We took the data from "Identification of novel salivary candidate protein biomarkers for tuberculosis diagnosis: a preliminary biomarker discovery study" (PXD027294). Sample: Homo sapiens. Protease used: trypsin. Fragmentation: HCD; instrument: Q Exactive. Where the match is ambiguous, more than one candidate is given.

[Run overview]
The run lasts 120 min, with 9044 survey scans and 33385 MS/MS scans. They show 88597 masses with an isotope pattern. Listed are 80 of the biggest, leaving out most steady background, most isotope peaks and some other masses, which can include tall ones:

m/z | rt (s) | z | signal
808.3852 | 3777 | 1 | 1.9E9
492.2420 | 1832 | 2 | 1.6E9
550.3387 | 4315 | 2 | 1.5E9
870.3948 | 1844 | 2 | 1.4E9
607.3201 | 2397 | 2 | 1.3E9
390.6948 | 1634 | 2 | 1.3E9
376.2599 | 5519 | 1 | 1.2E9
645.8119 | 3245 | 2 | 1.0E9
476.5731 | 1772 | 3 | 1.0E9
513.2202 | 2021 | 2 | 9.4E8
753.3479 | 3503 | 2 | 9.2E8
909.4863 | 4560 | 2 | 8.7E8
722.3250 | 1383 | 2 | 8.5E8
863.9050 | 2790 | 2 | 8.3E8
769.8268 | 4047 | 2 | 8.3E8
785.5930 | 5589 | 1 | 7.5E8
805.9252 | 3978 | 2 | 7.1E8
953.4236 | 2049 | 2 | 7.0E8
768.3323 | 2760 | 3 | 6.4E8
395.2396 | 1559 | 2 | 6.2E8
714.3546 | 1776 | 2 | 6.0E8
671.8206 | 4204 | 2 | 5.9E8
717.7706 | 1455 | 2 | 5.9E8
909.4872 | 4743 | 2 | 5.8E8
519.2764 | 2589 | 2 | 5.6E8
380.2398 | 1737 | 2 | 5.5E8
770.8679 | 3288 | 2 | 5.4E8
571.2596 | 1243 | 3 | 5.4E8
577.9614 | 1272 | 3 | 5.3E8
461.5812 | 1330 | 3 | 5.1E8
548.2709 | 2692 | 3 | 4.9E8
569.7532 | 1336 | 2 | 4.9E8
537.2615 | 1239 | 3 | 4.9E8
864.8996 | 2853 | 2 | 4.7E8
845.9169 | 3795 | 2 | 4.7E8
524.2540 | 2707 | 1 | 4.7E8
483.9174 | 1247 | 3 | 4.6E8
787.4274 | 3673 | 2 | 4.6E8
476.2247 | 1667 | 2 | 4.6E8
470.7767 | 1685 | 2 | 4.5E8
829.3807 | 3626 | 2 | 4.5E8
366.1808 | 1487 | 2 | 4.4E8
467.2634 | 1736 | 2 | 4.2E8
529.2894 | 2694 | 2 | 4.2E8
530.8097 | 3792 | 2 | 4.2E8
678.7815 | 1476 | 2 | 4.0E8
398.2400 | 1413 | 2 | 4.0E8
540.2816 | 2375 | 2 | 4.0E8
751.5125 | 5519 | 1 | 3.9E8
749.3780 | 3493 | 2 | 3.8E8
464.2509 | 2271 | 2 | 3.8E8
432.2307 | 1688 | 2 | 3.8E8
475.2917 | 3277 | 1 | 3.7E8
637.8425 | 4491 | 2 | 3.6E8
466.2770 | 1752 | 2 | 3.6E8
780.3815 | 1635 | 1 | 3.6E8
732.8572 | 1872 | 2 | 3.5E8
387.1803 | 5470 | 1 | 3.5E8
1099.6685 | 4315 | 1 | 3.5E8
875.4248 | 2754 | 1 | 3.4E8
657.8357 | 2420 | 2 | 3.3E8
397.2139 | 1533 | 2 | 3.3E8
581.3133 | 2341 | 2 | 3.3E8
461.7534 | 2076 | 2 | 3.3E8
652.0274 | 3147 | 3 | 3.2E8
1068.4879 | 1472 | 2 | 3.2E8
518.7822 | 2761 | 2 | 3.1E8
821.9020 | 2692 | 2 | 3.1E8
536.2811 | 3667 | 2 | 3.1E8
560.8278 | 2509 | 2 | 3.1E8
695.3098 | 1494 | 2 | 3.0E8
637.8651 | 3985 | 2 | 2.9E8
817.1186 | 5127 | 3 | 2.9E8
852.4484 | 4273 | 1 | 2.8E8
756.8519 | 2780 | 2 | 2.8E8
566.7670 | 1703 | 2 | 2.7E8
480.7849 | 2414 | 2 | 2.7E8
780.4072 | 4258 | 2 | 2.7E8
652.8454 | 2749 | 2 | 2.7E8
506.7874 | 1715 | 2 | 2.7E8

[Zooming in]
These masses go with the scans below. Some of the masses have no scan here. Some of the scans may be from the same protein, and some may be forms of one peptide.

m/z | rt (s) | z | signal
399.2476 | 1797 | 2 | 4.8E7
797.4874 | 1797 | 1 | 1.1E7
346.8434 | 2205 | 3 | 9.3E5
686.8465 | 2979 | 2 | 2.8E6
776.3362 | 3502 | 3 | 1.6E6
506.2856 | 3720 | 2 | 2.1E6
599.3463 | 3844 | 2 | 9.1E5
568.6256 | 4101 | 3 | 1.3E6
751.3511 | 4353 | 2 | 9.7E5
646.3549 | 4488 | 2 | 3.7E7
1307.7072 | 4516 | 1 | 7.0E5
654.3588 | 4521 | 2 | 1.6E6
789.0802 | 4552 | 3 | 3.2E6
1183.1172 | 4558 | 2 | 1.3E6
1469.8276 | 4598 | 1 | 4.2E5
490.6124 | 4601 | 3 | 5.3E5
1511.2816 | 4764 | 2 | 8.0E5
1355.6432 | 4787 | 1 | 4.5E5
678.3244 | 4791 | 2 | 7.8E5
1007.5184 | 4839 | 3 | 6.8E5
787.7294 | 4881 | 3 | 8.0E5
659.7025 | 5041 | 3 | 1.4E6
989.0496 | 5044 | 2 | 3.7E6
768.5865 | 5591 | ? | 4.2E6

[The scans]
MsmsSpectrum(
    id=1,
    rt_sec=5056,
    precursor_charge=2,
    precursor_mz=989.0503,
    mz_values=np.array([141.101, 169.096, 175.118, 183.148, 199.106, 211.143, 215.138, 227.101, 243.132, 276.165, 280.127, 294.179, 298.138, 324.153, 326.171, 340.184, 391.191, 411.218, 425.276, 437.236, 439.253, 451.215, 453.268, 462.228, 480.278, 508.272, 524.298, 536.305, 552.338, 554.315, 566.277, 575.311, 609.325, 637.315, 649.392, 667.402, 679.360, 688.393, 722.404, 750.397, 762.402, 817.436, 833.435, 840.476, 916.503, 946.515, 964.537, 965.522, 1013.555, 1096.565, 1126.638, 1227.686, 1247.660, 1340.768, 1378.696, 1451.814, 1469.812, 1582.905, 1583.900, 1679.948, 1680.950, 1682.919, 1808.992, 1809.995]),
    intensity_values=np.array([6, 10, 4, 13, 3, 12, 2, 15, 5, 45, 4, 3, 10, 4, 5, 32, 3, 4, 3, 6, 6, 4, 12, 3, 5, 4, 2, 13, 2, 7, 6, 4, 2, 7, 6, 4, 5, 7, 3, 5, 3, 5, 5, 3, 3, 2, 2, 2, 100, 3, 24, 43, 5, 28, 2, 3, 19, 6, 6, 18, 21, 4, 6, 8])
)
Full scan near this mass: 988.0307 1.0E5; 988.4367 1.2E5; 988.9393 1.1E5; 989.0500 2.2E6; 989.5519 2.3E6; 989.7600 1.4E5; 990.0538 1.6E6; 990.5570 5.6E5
Peptide call: APEPLELTLPVELLADTR
Confidence: 99%
Competing matches: none in contention
Peak identities: y9 = 1013.555; y2 = 276.165; y11 = 1227.686; internal EPL = 340.184; y12 = 1340.768; y10 = 1126.638; y15 isotope = 1680.950; y13 = 1469.812; y15 = 1679.948; internal PE = 227.101; internal PL-CO = 183.148; internal PL = 211.143; internal PLEL = 453.268; b2 = 169.096; b3 = 298.138; y16 isotope = 1809.995; b6 = 637.315; y6 = 688.393; internal PLELT = 554.315; y14 isotope = 1583.900; a2 = 141.101; internal LPVE = 439.253; y14 = 1582.905; y16 = 1808.992; internal PEPL = 437.236; internal PEPLE = 566.277; internal PVE = 326.171; b8-H2O = 833.435; internal LE = 243.132; a5 = 480.278; b7 = 750.397; y7 = 817.436; internal PEPLEL = 679.360; b3-H2O = 280.127; internal PEP = 324.153; internal PLELTL = 667.402; y1 = 175.118; y5 = 575.311; b5 = 508.272; internal PE-CO = 199.106; internal LTLP = 425.276; y4 = 462.228; y15^2+ = 840.476; a7 = 722.404; y8 = 916.503; y3 = 391.191; internal PVELL = 552.338; internal LT = 215.138; b9-H2O = 946.515; b9 = 964.537

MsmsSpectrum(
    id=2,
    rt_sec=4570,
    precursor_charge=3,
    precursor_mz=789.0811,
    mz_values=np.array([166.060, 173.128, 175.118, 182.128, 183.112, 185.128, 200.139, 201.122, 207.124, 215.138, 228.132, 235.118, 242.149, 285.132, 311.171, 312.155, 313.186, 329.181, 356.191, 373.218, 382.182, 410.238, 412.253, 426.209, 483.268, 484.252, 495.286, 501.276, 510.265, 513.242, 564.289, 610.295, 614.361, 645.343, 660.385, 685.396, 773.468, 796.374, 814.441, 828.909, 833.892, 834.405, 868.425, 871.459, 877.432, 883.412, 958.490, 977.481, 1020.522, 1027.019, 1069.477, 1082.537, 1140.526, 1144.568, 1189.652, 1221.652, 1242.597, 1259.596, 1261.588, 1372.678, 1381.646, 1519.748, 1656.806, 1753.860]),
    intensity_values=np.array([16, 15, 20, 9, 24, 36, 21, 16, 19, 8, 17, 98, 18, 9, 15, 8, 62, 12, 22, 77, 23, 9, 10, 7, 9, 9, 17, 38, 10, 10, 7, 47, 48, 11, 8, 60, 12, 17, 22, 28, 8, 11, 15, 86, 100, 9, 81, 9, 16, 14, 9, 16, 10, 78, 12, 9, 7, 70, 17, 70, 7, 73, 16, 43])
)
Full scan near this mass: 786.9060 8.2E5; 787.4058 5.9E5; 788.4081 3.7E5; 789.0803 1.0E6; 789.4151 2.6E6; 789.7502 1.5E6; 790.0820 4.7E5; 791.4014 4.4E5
Peptide call: ALQVTVPHFLDWSGEALQPTR
Confidence: 99%
Competing matches: none in contention
Peak identities: y15^2+ = 877.432; internal PH = 235.118; y8 = 871.459; y9 = 958.490; y10 = 1144.568; y3 = 373.218; y13 = 1519.748; y11 = 1259.596; y12 = 1372.678; b3 = 313.186; y6 = 685.396; y5 = 614.361; internal PHFLD = 610.295; y15 = 1753.860; y4 = 501.276; b2 = 185.128; y14^2+ = 828.909; internal VT-H2O = 183.112; internal PHF = 382.182; y7 = 814.441; y3-NH3 = 356.191; internal QV-CO = 200.139; y1 = 175.118; internal PH-CO = 207.124; internal LQ = 242.149; internal QV = 228.132; internal PHFLDW = 796.374; b5-H2O = 495.286; y14 = 1656.806; y19-NH3^2+ = 1082.537; internal VT = 201.122; y15-H2O^2+ = 868.425; internal QVT-H2O = 311.171; internal VT-CO = 173.128; y18^2+ = 1027.019; internal QVT = 329.181; internal HFLD = 513.242; b4 = 412.253; y4-NH3 = 484.252; internal HF = 285.132; b11 = 1221.652; y17^2+ = 977.481; y4-H2O = 483.268; internal ALQP = 410.238

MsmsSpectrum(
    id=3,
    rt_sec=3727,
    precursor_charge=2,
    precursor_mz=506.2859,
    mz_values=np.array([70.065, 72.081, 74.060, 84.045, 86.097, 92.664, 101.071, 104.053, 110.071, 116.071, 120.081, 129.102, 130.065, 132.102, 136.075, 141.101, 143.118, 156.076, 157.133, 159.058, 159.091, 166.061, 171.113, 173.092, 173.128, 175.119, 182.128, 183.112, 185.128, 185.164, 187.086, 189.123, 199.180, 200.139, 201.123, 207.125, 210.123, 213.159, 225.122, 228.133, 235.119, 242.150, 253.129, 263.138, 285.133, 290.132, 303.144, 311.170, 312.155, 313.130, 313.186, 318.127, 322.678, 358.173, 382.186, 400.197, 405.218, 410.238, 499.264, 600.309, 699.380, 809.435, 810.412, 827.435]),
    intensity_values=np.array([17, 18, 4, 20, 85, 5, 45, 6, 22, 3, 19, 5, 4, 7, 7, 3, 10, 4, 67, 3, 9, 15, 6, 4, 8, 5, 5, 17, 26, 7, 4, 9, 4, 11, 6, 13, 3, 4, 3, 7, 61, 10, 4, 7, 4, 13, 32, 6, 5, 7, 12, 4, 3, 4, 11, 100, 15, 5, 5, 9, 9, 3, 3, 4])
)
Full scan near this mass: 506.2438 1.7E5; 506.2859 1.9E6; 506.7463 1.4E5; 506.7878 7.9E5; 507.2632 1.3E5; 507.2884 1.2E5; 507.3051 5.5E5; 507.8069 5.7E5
Compared with scan 2, the neutral mass is about 1353.66 Da lighter. The peaks in common include scan 2's b2 and b3. Shifted by that mass: that scan's y14 to 303.144 (y2 here), y15 to 400.197 (y3 here).
Peptide call: ALQVTVPHF
Confidence: 99%
Competing matches: none in contention
Peak identities: y3 = 400.197; imm L/I = 86.097; a2 = 157.133; internal PH = 235.119; imm Q = 101.071; y2 = 303.144; b2 = 185.128; imm H = 110.071; imm Q-NH3 = 84.045; imm F = 120.081; imm V = 72.081; internal VT-H2O = 183.112; imm P = 70.065; y7-H2O^2+ = 405.218; internal PH-CO = 207.125; b3 = 313.186; internal QV-CO = 200.139; y3-H2O = 382.186; internal LQ = 242.150; y5 = 600.309; y6 = 699.380; internal VT-CO = 173.128; internal QV = 228.133; internal VT = 201.123; y4 = 499.264; y2-H2O = 285.133; y7 = 827.435; imm T = 74.060; y7-NH3 = 810.412; y7-H2O = 809.435

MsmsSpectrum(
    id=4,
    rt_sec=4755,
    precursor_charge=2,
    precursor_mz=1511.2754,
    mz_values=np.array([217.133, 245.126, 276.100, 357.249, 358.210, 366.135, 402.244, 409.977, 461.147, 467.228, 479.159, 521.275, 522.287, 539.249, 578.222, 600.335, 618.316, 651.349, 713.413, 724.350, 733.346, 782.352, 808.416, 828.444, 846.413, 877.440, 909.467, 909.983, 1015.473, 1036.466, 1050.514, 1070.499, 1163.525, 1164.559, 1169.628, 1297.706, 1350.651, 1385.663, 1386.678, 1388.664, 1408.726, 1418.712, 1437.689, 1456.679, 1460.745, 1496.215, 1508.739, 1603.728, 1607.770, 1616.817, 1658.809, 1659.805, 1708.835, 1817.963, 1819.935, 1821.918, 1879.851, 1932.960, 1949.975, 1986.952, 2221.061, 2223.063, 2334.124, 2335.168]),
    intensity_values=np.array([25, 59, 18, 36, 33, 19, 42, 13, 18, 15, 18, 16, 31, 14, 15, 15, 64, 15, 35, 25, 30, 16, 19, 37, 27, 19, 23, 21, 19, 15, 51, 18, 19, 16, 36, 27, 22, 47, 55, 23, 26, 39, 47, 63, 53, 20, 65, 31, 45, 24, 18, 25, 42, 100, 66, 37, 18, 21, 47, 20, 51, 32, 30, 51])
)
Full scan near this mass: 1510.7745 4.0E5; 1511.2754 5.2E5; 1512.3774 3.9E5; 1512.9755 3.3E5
Peptide call: LQGTTSVLGDVQLTVASSNVGFIDTDQVR picked at isotope +1
Confidence: 50%
Competing matches: LQ[+0.9840]GTTSVLGDVQLTVASSNVGFIDTDQVR - 35%
The 1 Da shift has two readings: isotope or deamidation.
Peak identities, assuming the first: y14 = 1508.739; y5 = 618.316; y9 = 1050.514; y13 = 1437.689; y18 = 1949.975; y3 = 402.244; y16 = 1708.835; y17 = 1821.918; y6 = 733.346; y16-NH3^2+ = 846.413; y12 = 1350.651; y18-NH3 = 1932.960

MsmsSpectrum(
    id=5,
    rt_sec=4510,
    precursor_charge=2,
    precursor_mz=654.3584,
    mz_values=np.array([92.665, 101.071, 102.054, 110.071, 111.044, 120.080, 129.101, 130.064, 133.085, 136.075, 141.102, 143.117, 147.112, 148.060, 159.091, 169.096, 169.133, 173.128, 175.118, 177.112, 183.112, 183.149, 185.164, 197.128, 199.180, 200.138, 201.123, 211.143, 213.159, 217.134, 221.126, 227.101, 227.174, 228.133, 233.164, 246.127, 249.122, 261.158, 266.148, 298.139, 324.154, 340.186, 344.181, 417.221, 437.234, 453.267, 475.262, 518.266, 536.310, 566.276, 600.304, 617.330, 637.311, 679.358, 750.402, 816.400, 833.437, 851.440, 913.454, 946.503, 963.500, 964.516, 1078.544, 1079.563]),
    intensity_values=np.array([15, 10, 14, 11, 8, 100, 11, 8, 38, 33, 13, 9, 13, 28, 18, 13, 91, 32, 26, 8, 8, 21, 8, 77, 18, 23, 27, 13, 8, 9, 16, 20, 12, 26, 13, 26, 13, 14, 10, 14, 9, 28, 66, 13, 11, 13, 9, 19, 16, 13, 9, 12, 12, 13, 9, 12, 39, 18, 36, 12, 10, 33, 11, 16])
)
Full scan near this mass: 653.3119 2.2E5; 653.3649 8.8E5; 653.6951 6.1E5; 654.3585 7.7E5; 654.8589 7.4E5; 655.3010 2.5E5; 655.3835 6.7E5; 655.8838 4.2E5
Relative to scan 1, the neutral mass is about 669.38 Da lighter. The peaks in common include that scan's b2, b3, b6, b7 and b9. Moved by the same mass: that scan's y9 to 344.181 (y3 here).
Peptide call: APEPLELTLPVE
Confidence: 99%
Competing matches: none in contention
Peak identities: y3 = 344.181; b8-H2O = 833.437; b9 = 964.516; y1 = 148.060; b8 = 851.440; b3 = 298.139; imm E = 102.054; a2 = 141.102; b2 = 169.096; b9-H2O = 946.503; b6 = 637.311; b7 = 750.402

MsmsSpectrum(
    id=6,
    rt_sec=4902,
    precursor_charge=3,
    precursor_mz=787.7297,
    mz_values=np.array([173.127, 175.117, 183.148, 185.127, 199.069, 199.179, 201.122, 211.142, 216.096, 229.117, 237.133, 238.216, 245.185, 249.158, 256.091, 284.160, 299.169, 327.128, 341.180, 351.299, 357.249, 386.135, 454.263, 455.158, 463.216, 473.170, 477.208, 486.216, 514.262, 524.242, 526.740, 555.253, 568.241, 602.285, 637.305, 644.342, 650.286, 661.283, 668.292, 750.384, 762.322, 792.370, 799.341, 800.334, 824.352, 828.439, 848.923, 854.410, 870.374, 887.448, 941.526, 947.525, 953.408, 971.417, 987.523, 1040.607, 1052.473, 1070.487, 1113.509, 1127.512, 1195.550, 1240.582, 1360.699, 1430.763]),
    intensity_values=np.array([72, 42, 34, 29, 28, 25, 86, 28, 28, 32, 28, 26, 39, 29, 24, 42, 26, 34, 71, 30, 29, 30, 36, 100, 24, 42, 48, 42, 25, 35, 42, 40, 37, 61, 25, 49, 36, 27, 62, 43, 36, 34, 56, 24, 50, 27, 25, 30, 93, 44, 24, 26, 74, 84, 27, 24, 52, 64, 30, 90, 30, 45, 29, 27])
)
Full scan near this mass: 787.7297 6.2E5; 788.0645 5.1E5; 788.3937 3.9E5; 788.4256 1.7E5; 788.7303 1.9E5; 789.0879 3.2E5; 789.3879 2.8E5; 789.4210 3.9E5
Peptide call: HVGTEGSMATVGLSQQLFDSALL
Confidence: 99%
Competing matches: none in contention
Peak identities: b9 = 870.374; b12 = 1127.512; b10 = 971.417; b10-H2O = 953.408; b11 = 1070.487; b7 = 668.292; b8 = 799.341; b11-H2O = 1052.473; b10-H2O^2+ = 477.208; b13 = 1240.582; b11-H2O^2+ = 526.740; b10^2+ = 486.216; b12-H2O^2+ = 555.253; y2 = 245.185; b7-H2O = 650.286; b5 = 524.242; b16^2+ = 792.370; b2 = 237.133; b17^2+ = 848.923; internal LFDS = 463.216

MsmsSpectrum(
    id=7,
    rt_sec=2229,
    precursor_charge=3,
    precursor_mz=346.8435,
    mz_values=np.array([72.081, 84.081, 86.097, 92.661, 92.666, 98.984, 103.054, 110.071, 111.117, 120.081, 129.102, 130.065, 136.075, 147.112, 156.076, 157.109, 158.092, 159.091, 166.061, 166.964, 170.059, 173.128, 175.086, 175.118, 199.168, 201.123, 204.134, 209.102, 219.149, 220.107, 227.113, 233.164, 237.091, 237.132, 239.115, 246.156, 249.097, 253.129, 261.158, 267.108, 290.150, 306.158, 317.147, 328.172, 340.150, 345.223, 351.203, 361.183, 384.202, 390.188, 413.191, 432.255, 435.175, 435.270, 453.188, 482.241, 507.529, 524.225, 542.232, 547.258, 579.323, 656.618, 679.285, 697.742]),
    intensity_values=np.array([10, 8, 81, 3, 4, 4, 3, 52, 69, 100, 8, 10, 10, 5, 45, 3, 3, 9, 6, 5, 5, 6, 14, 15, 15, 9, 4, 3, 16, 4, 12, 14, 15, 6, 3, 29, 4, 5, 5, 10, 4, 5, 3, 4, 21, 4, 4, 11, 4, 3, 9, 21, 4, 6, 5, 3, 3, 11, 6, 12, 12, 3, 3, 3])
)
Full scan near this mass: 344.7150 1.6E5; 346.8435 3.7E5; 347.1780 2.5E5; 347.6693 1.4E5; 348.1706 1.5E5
Peptide call: LFVHEWAH
Confidence: 99%
Competing matches: none in contention
Peak identities: imm F = 120.081; imm L/I = 86.097; imm H = 110.071; y1 = 156.076; y5^2+ = 340.150; a2 = 233.164; y2 = 227.113; y4-H2O = 524.225; internal HE = 267.108; imm V = 72.081; imm W = 159.091; y3 = 413.191; y4 = 542.232; internal VH = 237.132; b2 = 261.158; internal HEW = 453.188; internal FVH = 384.202; internal HEW-H2O = 435.175; internal HE-H2O = 249.097; y5 = 679.285; internal HE-CO = 239.115; y2-H2O = 209.102

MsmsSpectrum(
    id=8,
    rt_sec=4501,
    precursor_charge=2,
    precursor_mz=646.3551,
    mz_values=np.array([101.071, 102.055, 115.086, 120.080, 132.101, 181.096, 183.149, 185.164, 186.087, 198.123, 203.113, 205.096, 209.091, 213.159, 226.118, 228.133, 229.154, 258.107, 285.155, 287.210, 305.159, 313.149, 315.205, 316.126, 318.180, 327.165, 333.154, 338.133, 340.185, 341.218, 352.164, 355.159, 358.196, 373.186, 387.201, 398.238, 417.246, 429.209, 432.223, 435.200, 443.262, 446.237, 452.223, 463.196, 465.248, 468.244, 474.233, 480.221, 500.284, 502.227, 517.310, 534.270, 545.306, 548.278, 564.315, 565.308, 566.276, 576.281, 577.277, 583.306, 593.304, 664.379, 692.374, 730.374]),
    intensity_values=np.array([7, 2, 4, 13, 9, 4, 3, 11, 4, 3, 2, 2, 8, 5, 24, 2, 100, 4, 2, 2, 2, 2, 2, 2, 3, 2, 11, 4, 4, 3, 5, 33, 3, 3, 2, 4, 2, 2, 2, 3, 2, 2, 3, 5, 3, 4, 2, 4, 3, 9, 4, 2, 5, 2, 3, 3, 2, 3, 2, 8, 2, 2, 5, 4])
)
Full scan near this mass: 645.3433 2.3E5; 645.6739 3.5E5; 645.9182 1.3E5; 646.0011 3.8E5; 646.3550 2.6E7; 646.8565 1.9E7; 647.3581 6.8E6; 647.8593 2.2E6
Peptide call: not identified

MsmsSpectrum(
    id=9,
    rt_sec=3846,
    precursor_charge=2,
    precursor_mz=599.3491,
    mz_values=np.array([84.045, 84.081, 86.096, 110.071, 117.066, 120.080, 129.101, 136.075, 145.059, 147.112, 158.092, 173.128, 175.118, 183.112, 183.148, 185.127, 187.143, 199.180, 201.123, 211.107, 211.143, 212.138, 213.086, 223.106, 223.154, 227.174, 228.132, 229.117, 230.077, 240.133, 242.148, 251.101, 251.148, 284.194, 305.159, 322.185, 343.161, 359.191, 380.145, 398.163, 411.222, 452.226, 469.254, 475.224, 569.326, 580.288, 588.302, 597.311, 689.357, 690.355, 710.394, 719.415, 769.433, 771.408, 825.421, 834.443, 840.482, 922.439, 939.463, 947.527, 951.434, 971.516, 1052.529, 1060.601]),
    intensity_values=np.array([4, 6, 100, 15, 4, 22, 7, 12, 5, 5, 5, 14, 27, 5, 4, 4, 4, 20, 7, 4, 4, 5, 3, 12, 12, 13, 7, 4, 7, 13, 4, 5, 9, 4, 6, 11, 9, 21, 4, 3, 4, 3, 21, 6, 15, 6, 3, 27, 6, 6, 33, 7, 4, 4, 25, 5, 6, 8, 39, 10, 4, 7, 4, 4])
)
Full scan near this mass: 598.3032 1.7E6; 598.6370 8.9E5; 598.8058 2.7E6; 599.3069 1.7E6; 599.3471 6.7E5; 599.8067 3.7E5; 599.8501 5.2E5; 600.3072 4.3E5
Peptide call: ILMASIPLPDK
Confidence: 85%
Competing matches: none in contention
Peak identities: imm L/I = 86.096; y3 = 359.191; a2 = 199.180; y5 = 569.326; b2 = 227.174; y9 = 971.516; y1-H2O = 129.101; y8 = 840.482; imm K-NH3 = 84.081; y1 = 147.112; y7 = 769.433

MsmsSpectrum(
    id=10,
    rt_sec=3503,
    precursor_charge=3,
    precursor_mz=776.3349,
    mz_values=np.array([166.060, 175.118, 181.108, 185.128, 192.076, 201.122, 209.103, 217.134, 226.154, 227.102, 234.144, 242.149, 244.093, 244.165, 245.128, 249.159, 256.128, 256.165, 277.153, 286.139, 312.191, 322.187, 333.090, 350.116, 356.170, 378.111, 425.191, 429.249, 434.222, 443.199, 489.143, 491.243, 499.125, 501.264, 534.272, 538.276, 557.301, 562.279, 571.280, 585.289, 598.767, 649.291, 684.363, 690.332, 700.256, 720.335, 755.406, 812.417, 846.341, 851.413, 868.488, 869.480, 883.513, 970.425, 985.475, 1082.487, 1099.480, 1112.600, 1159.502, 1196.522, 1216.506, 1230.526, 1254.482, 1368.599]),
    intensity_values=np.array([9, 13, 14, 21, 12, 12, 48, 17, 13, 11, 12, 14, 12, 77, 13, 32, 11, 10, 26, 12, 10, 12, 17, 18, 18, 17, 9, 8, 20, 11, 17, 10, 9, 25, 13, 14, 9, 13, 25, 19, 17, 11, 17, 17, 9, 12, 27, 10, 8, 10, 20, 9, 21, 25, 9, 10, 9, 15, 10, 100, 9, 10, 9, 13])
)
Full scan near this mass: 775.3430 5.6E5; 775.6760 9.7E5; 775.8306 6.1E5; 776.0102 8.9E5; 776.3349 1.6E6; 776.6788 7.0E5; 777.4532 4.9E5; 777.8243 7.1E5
Peptide call: DQVTTLEVSVC[+57.0215]DC[+57.0215]EGAAGVC[+57.0215]R picked at isotope +1
Confidence: 45%
Competing matches: DQ[+0.9840]VTTLEVSVC[+57.0215]DC[+57.0215]EGAAGVC[+57.0215]R - 25%
The 1 Da shift has two readings: isotope or deamidation.
Peak identities, assuming the first: y3-NH3^2+ = 209.103; y3 = 434.222; y7 = 690.332; y1 = 175.118; y5 = 562.279; b2 = 244.093; y4 = 491.243; y11 = 1254.482

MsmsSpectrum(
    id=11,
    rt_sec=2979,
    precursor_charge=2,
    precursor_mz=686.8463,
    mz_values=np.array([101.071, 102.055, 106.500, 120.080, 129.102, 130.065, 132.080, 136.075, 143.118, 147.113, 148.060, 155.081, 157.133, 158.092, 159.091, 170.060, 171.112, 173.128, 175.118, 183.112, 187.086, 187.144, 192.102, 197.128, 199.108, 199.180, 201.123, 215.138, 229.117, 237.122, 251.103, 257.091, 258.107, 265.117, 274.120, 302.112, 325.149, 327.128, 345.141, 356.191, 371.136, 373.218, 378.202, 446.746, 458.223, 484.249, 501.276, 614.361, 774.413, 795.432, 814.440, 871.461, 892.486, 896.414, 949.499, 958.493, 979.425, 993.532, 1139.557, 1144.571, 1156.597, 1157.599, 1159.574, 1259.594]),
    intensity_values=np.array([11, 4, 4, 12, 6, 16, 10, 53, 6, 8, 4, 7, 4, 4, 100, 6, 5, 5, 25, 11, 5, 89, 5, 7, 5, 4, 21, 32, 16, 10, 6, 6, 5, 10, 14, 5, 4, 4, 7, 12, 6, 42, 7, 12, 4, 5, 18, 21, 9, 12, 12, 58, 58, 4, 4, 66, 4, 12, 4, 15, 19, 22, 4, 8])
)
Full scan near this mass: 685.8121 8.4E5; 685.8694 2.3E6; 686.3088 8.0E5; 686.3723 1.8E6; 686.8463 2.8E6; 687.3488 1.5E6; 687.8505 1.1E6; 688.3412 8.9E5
Against scan 2, the neutral mass is about 992.54 Da lighter. Shared peaks include scan 2's y3, y4, y5, y7, y8, y9, y10 and y11.
Peptide call: LDWSGEALQPTR
Confidence: 99%
Competing matches: none in contention
Peak identities: imm W = 159.091; y9 = 958.493; y8 = 871.461; y3 = 373.218; y1 = 175.118; y5 = 614.361; a2 = 201.123; y4 = 501.276; b2 = 229.117; y10 = 1144.571; internal WS = 274.120; y3-NH3 = 356.191; y7 = 814.440; imm Q = 101.071; y11 = 1259.594; internal SGEA = 345.141; y4-NH3 = 484.249; internal PT = 199.108; internal GEA = 258.107; internal PT-CO = 171.112; internal DW = 302.112; imm E = 102.055; y1-NH3 = 158.092

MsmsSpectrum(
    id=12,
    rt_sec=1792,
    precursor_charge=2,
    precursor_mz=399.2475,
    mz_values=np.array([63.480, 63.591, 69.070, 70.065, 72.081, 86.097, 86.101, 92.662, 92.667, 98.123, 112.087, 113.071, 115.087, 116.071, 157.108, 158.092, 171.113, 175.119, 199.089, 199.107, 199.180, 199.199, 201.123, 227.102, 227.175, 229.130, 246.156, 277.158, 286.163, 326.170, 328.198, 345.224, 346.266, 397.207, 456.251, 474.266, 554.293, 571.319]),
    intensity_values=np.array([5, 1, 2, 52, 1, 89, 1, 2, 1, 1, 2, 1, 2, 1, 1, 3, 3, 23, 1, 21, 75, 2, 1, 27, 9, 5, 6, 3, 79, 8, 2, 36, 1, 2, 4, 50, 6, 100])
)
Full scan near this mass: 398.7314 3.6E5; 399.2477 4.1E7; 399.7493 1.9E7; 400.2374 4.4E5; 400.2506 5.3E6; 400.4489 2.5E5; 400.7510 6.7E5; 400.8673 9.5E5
Peptide call: LIPEVAR
Confidence: 99%
Competing matches: none in contention
Peak identities: y5 = 571.319; imm L/I = 86.097; y5^2+ = 286.163; a2 = 199.180; imm P = 70.065; y4 = 474.266; y3 = 345.224; internal PE = 227.102; y1 = 175.119; internal PE-CO = 199.107; b2 = 227.175; internal PEV = 326.170; y2 = 246.156; y5-NH3 = 554.293; y2-NH3 = 229.130; y4-H2O = 456.251; y5-H2O^2+ = 277.158; y1-NH3 = 158.092; internal VA = 171.113; internal PEVA = 397.207; y3-NH3 = 328.198; imm R-NH3 = 112.087; y1-H2O = 157.108; imm V = 72.081

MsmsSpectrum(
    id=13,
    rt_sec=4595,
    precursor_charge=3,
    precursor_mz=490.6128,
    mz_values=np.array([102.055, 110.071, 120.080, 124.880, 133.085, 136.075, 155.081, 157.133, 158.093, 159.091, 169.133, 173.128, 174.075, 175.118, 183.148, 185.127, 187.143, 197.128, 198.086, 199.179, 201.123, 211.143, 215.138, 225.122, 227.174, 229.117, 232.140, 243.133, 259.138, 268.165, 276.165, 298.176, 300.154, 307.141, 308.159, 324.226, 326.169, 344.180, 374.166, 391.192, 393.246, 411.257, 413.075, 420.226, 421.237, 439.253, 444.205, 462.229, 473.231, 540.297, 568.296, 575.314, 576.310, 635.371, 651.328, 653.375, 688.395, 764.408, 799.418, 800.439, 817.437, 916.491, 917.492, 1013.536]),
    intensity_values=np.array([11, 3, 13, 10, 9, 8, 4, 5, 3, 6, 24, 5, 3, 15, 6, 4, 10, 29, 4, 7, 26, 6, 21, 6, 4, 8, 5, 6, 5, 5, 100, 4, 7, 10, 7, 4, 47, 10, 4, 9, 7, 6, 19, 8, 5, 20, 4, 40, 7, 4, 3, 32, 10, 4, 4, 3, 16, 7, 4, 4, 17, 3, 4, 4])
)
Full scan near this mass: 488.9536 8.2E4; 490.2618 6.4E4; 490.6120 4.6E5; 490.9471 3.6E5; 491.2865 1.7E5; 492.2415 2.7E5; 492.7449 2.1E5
Against scan 1, the neutral mass is about 507.27 Da lighter. The peaks in common include scan 1's y1, y2, y3, y4, y5, y6 and y7. Shifted by that mass: that scan's b7 to 243.133 (b2 here).
Peptide call: ELTLPVELLADTR
Confidence: 99%
Competing matches: none in contention
Peak identities: y2 = 276.165; b3-H2O = 326.169; y4 = 462.229; y5 = 575.314; internal PV = 197.128; internal VE-CO = 201.123; internal PV-CO = 169.133; a2 = 215.138; b4-H2O = 439.253; y7 = 817.437; y6 = 688.395; y1 = 175.118; a1 = 102.055; b3 = 344.180; y3 = 391.192; internal VE = 229.117; internal LL-CO = 199.179; b7-H2O = 764.408; internal LAD = 300.154; internal LP = 211.143; b2 = 243.133; internal TLPV = 411.257; b2-H2O = 225.122; internal LP-CO = 183.148; y2-NH3 = 259.138; internal LA-CO = 157.133; b6-H2O = 635.371; internal LL = 227.174; y3-NH3 = 374.166; internal LA = 185.127; y1-NH3 = 158.093

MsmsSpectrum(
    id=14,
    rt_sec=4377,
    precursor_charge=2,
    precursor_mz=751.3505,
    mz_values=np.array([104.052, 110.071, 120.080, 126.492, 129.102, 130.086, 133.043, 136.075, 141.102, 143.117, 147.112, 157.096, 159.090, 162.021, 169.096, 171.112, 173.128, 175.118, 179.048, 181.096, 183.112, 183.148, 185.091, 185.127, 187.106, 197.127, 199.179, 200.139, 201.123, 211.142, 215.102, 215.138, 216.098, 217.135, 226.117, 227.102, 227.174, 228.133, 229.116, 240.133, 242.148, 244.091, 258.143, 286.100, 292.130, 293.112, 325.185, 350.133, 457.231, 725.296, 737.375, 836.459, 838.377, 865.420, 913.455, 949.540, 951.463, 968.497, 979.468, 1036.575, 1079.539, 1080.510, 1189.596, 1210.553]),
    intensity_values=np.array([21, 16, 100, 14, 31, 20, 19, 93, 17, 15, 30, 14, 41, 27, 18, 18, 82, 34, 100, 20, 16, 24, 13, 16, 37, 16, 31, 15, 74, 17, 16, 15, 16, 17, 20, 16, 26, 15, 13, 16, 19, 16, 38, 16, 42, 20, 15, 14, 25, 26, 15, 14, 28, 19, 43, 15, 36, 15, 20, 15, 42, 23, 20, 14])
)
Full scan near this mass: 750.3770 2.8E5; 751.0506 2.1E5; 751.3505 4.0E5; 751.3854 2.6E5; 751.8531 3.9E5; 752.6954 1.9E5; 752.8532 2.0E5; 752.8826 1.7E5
Peptide call: DVMQNHLLQMLC[+57.0215]
Confidence: 99%
Competing matches: none in contention
Peak identities: y1 = 179.048; y2 = 292.130; b9 = 1079.539; a2 = 187.106; b8 = 951.463; b7 = 838.377; b6 = 725.296; imm M = 104.052; imm C(cam) = 133.043; b2 = 215.102; imm H = 110.071; b10 = 1210.553

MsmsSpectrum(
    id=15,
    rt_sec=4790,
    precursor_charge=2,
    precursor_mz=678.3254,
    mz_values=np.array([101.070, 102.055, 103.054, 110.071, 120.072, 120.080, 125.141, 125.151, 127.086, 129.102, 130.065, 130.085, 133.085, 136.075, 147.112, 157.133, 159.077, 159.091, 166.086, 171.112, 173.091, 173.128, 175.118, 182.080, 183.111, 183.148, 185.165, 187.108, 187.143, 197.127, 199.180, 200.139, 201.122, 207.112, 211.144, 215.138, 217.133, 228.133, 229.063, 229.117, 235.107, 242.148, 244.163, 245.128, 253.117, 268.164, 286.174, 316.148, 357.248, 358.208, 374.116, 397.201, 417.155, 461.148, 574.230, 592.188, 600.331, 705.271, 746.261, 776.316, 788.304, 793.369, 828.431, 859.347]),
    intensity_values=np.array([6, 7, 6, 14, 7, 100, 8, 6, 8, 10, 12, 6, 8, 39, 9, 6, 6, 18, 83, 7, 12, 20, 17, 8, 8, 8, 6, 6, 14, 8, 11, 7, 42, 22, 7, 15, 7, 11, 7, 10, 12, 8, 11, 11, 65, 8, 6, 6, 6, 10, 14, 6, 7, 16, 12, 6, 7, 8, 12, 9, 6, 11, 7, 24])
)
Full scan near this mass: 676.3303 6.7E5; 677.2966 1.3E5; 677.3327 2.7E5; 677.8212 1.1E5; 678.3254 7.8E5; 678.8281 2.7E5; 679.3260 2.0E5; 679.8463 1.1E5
Peptide call: LSDEEMATILSF
Confidence: 99%
Competing matches: none in contention
Peak identities: imm F = 120.080; y1 = 166.086; y2 = 253.117; b2 = 201.122; b8-H2O = 859.347; a2 = 173.128; internal SDEE = 461.148; internal TI = 215.138; internal TI-CO = 187.143; internal DEE = 374.116; y2-H2O = 235.107; b5 = 574.230; internal AT = 173.091; b7 = 776.316; b2-H2O = 183.111; internal ATI-H2O = 268.164; internal TI-H2O = 197.127; b6 = 705.271; imm E = 102.055; internal ATI = 286.174; b3 = 316.148

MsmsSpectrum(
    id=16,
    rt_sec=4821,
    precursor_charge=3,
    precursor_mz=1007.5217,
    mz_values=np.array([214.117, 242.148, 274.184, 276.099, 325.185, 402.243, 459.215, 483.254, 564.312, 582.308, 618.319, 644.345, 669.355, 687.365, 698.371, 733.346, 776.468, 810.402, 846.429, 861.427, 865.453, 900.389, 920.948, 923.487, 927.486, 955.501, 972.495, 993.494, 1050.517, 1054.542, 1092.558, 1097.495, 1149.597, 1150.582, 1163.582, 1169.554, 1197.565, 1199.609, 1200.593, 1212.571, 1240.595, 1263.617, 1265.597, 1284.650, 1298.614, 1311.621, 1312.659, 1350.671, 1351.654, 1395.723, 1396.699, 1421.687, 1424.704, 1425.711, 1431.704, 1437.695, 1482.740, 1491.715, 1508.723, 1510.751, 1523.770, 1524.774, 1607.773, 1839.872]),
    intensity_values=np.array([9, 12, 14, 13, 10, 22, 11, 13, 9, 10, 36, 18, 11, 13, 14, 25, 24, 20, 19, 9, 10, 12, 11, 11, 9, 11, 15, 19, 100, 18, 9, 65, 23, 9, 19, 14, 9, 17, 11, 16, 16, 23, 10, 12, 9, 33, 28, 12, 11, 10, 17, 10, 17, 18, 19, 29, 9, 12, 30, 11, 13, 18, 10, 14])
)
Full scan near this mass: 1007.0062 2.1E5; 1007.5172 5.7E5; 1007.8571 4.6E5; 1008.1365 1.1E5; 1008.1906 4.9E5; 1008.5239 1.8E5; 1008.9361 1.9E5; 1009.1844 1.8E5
Peptide call: LQGTTSVLGDVQLTVASSNVGFIDTDQVR
Confidence: 99%
Competing matches: none in contention
Peak identities: y9 = 1050.517; y5 = 618.319; y14 = 1508.723; y13 = 1437.695; y6 = 733.346; y11 = 1263.617; y10 = 1149.597; y3 = 402.243; y7 = 846.429; y8 = 993.494; b11-NH3 = 1054.542; b12 = 1199.609; b10 = 972.495; y2 = 274.184; b5-H2O = 483.254; b7 = 687.365; b2 = 242.148; y14-NH3 = 1491.715; y12 = 1350.671; b7-H2O = 669.355; b14-H2O = 1395.723; y15 = 1607.773; internal NV = 214.117

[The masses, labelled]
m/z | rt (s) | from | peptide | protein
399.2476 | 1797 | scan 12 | LIPEVAR | BPIFB2
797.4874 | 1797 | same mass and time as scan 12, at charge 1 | LIPEVAR | BPIFB2
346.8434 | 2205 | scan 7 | LFVHEWAH | CLCA4
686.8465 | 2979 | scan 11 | LDWSGEALQPTR | BPIFB2
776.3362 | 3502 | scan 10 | DQVTTLEVSVC[+57.0215]DC[+57.0215]EGAAGVC[+57.0215]R picked at isotope +1 (only a guess) | CDH1, if the peptide is right
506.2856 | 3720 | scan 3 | ALQVTVPHF | BPIFB2
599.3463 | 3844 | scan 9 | ILMASIPLPDK | PNP
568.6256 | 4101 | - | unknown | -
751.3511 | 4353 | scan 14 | DVMQNHLLQMLC[+57.0215] | G6PD
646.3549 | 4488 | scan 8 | unknown | -
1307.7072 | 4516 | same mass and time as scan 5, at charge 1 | APEPLELTLPVE | BPIFB2
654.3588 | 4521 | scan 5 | APEPLELTLPVE | BPIFB2
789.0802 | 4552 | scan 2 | ALQVTVPHFLDWSGEALQPTR | BPIFB2
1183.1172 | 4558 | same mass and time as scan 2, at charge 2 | ALQVTVPHFLDWSGEALQPTR | BPIFB2
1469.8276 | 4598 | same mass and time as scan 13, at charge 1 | ELTLPVELLADTR | BPIFB2
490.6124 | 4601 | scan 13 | ELTLPVELLADTR | BPIFB2
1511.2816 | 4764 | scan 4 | LQGTTSVLGDVQLTVASSNVGFIDTDQVR picked at isotope +1 (uncertain) | BPIFB2
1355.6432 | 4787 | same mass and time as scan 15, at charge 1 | LSDEEMATILSF | AKR1B10 (or a close relative)
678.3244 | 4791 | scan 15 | LSDEEMATILSF | AKR1B10 (or a close relative)
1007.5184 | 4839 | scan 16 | LQGTTSVLGDVQLTVASSNVGFIDTDQVR | BPIFB2
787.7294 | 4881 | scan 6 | HVGTEGSMATVGLSQQLFDSALL | BPIFB2
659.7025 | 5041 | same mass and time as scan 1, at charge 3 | APEPLELTLPVELLADTR | BPIFB2
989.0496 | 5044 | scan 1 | APEPLELTLPVELLADTR | BPIFB2
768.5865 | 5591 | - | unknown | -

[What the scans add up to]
- Scans 1, 2, 3, 4, 5, 6, 11, 12, 13 and 16: 9 peptides of BPI fold-containing family B member 2 (BPIFB2, Q8N4F0). These scans cover residues 48-68, 104-121, 247-269, 300-306 and 375-403 of its 458 residues.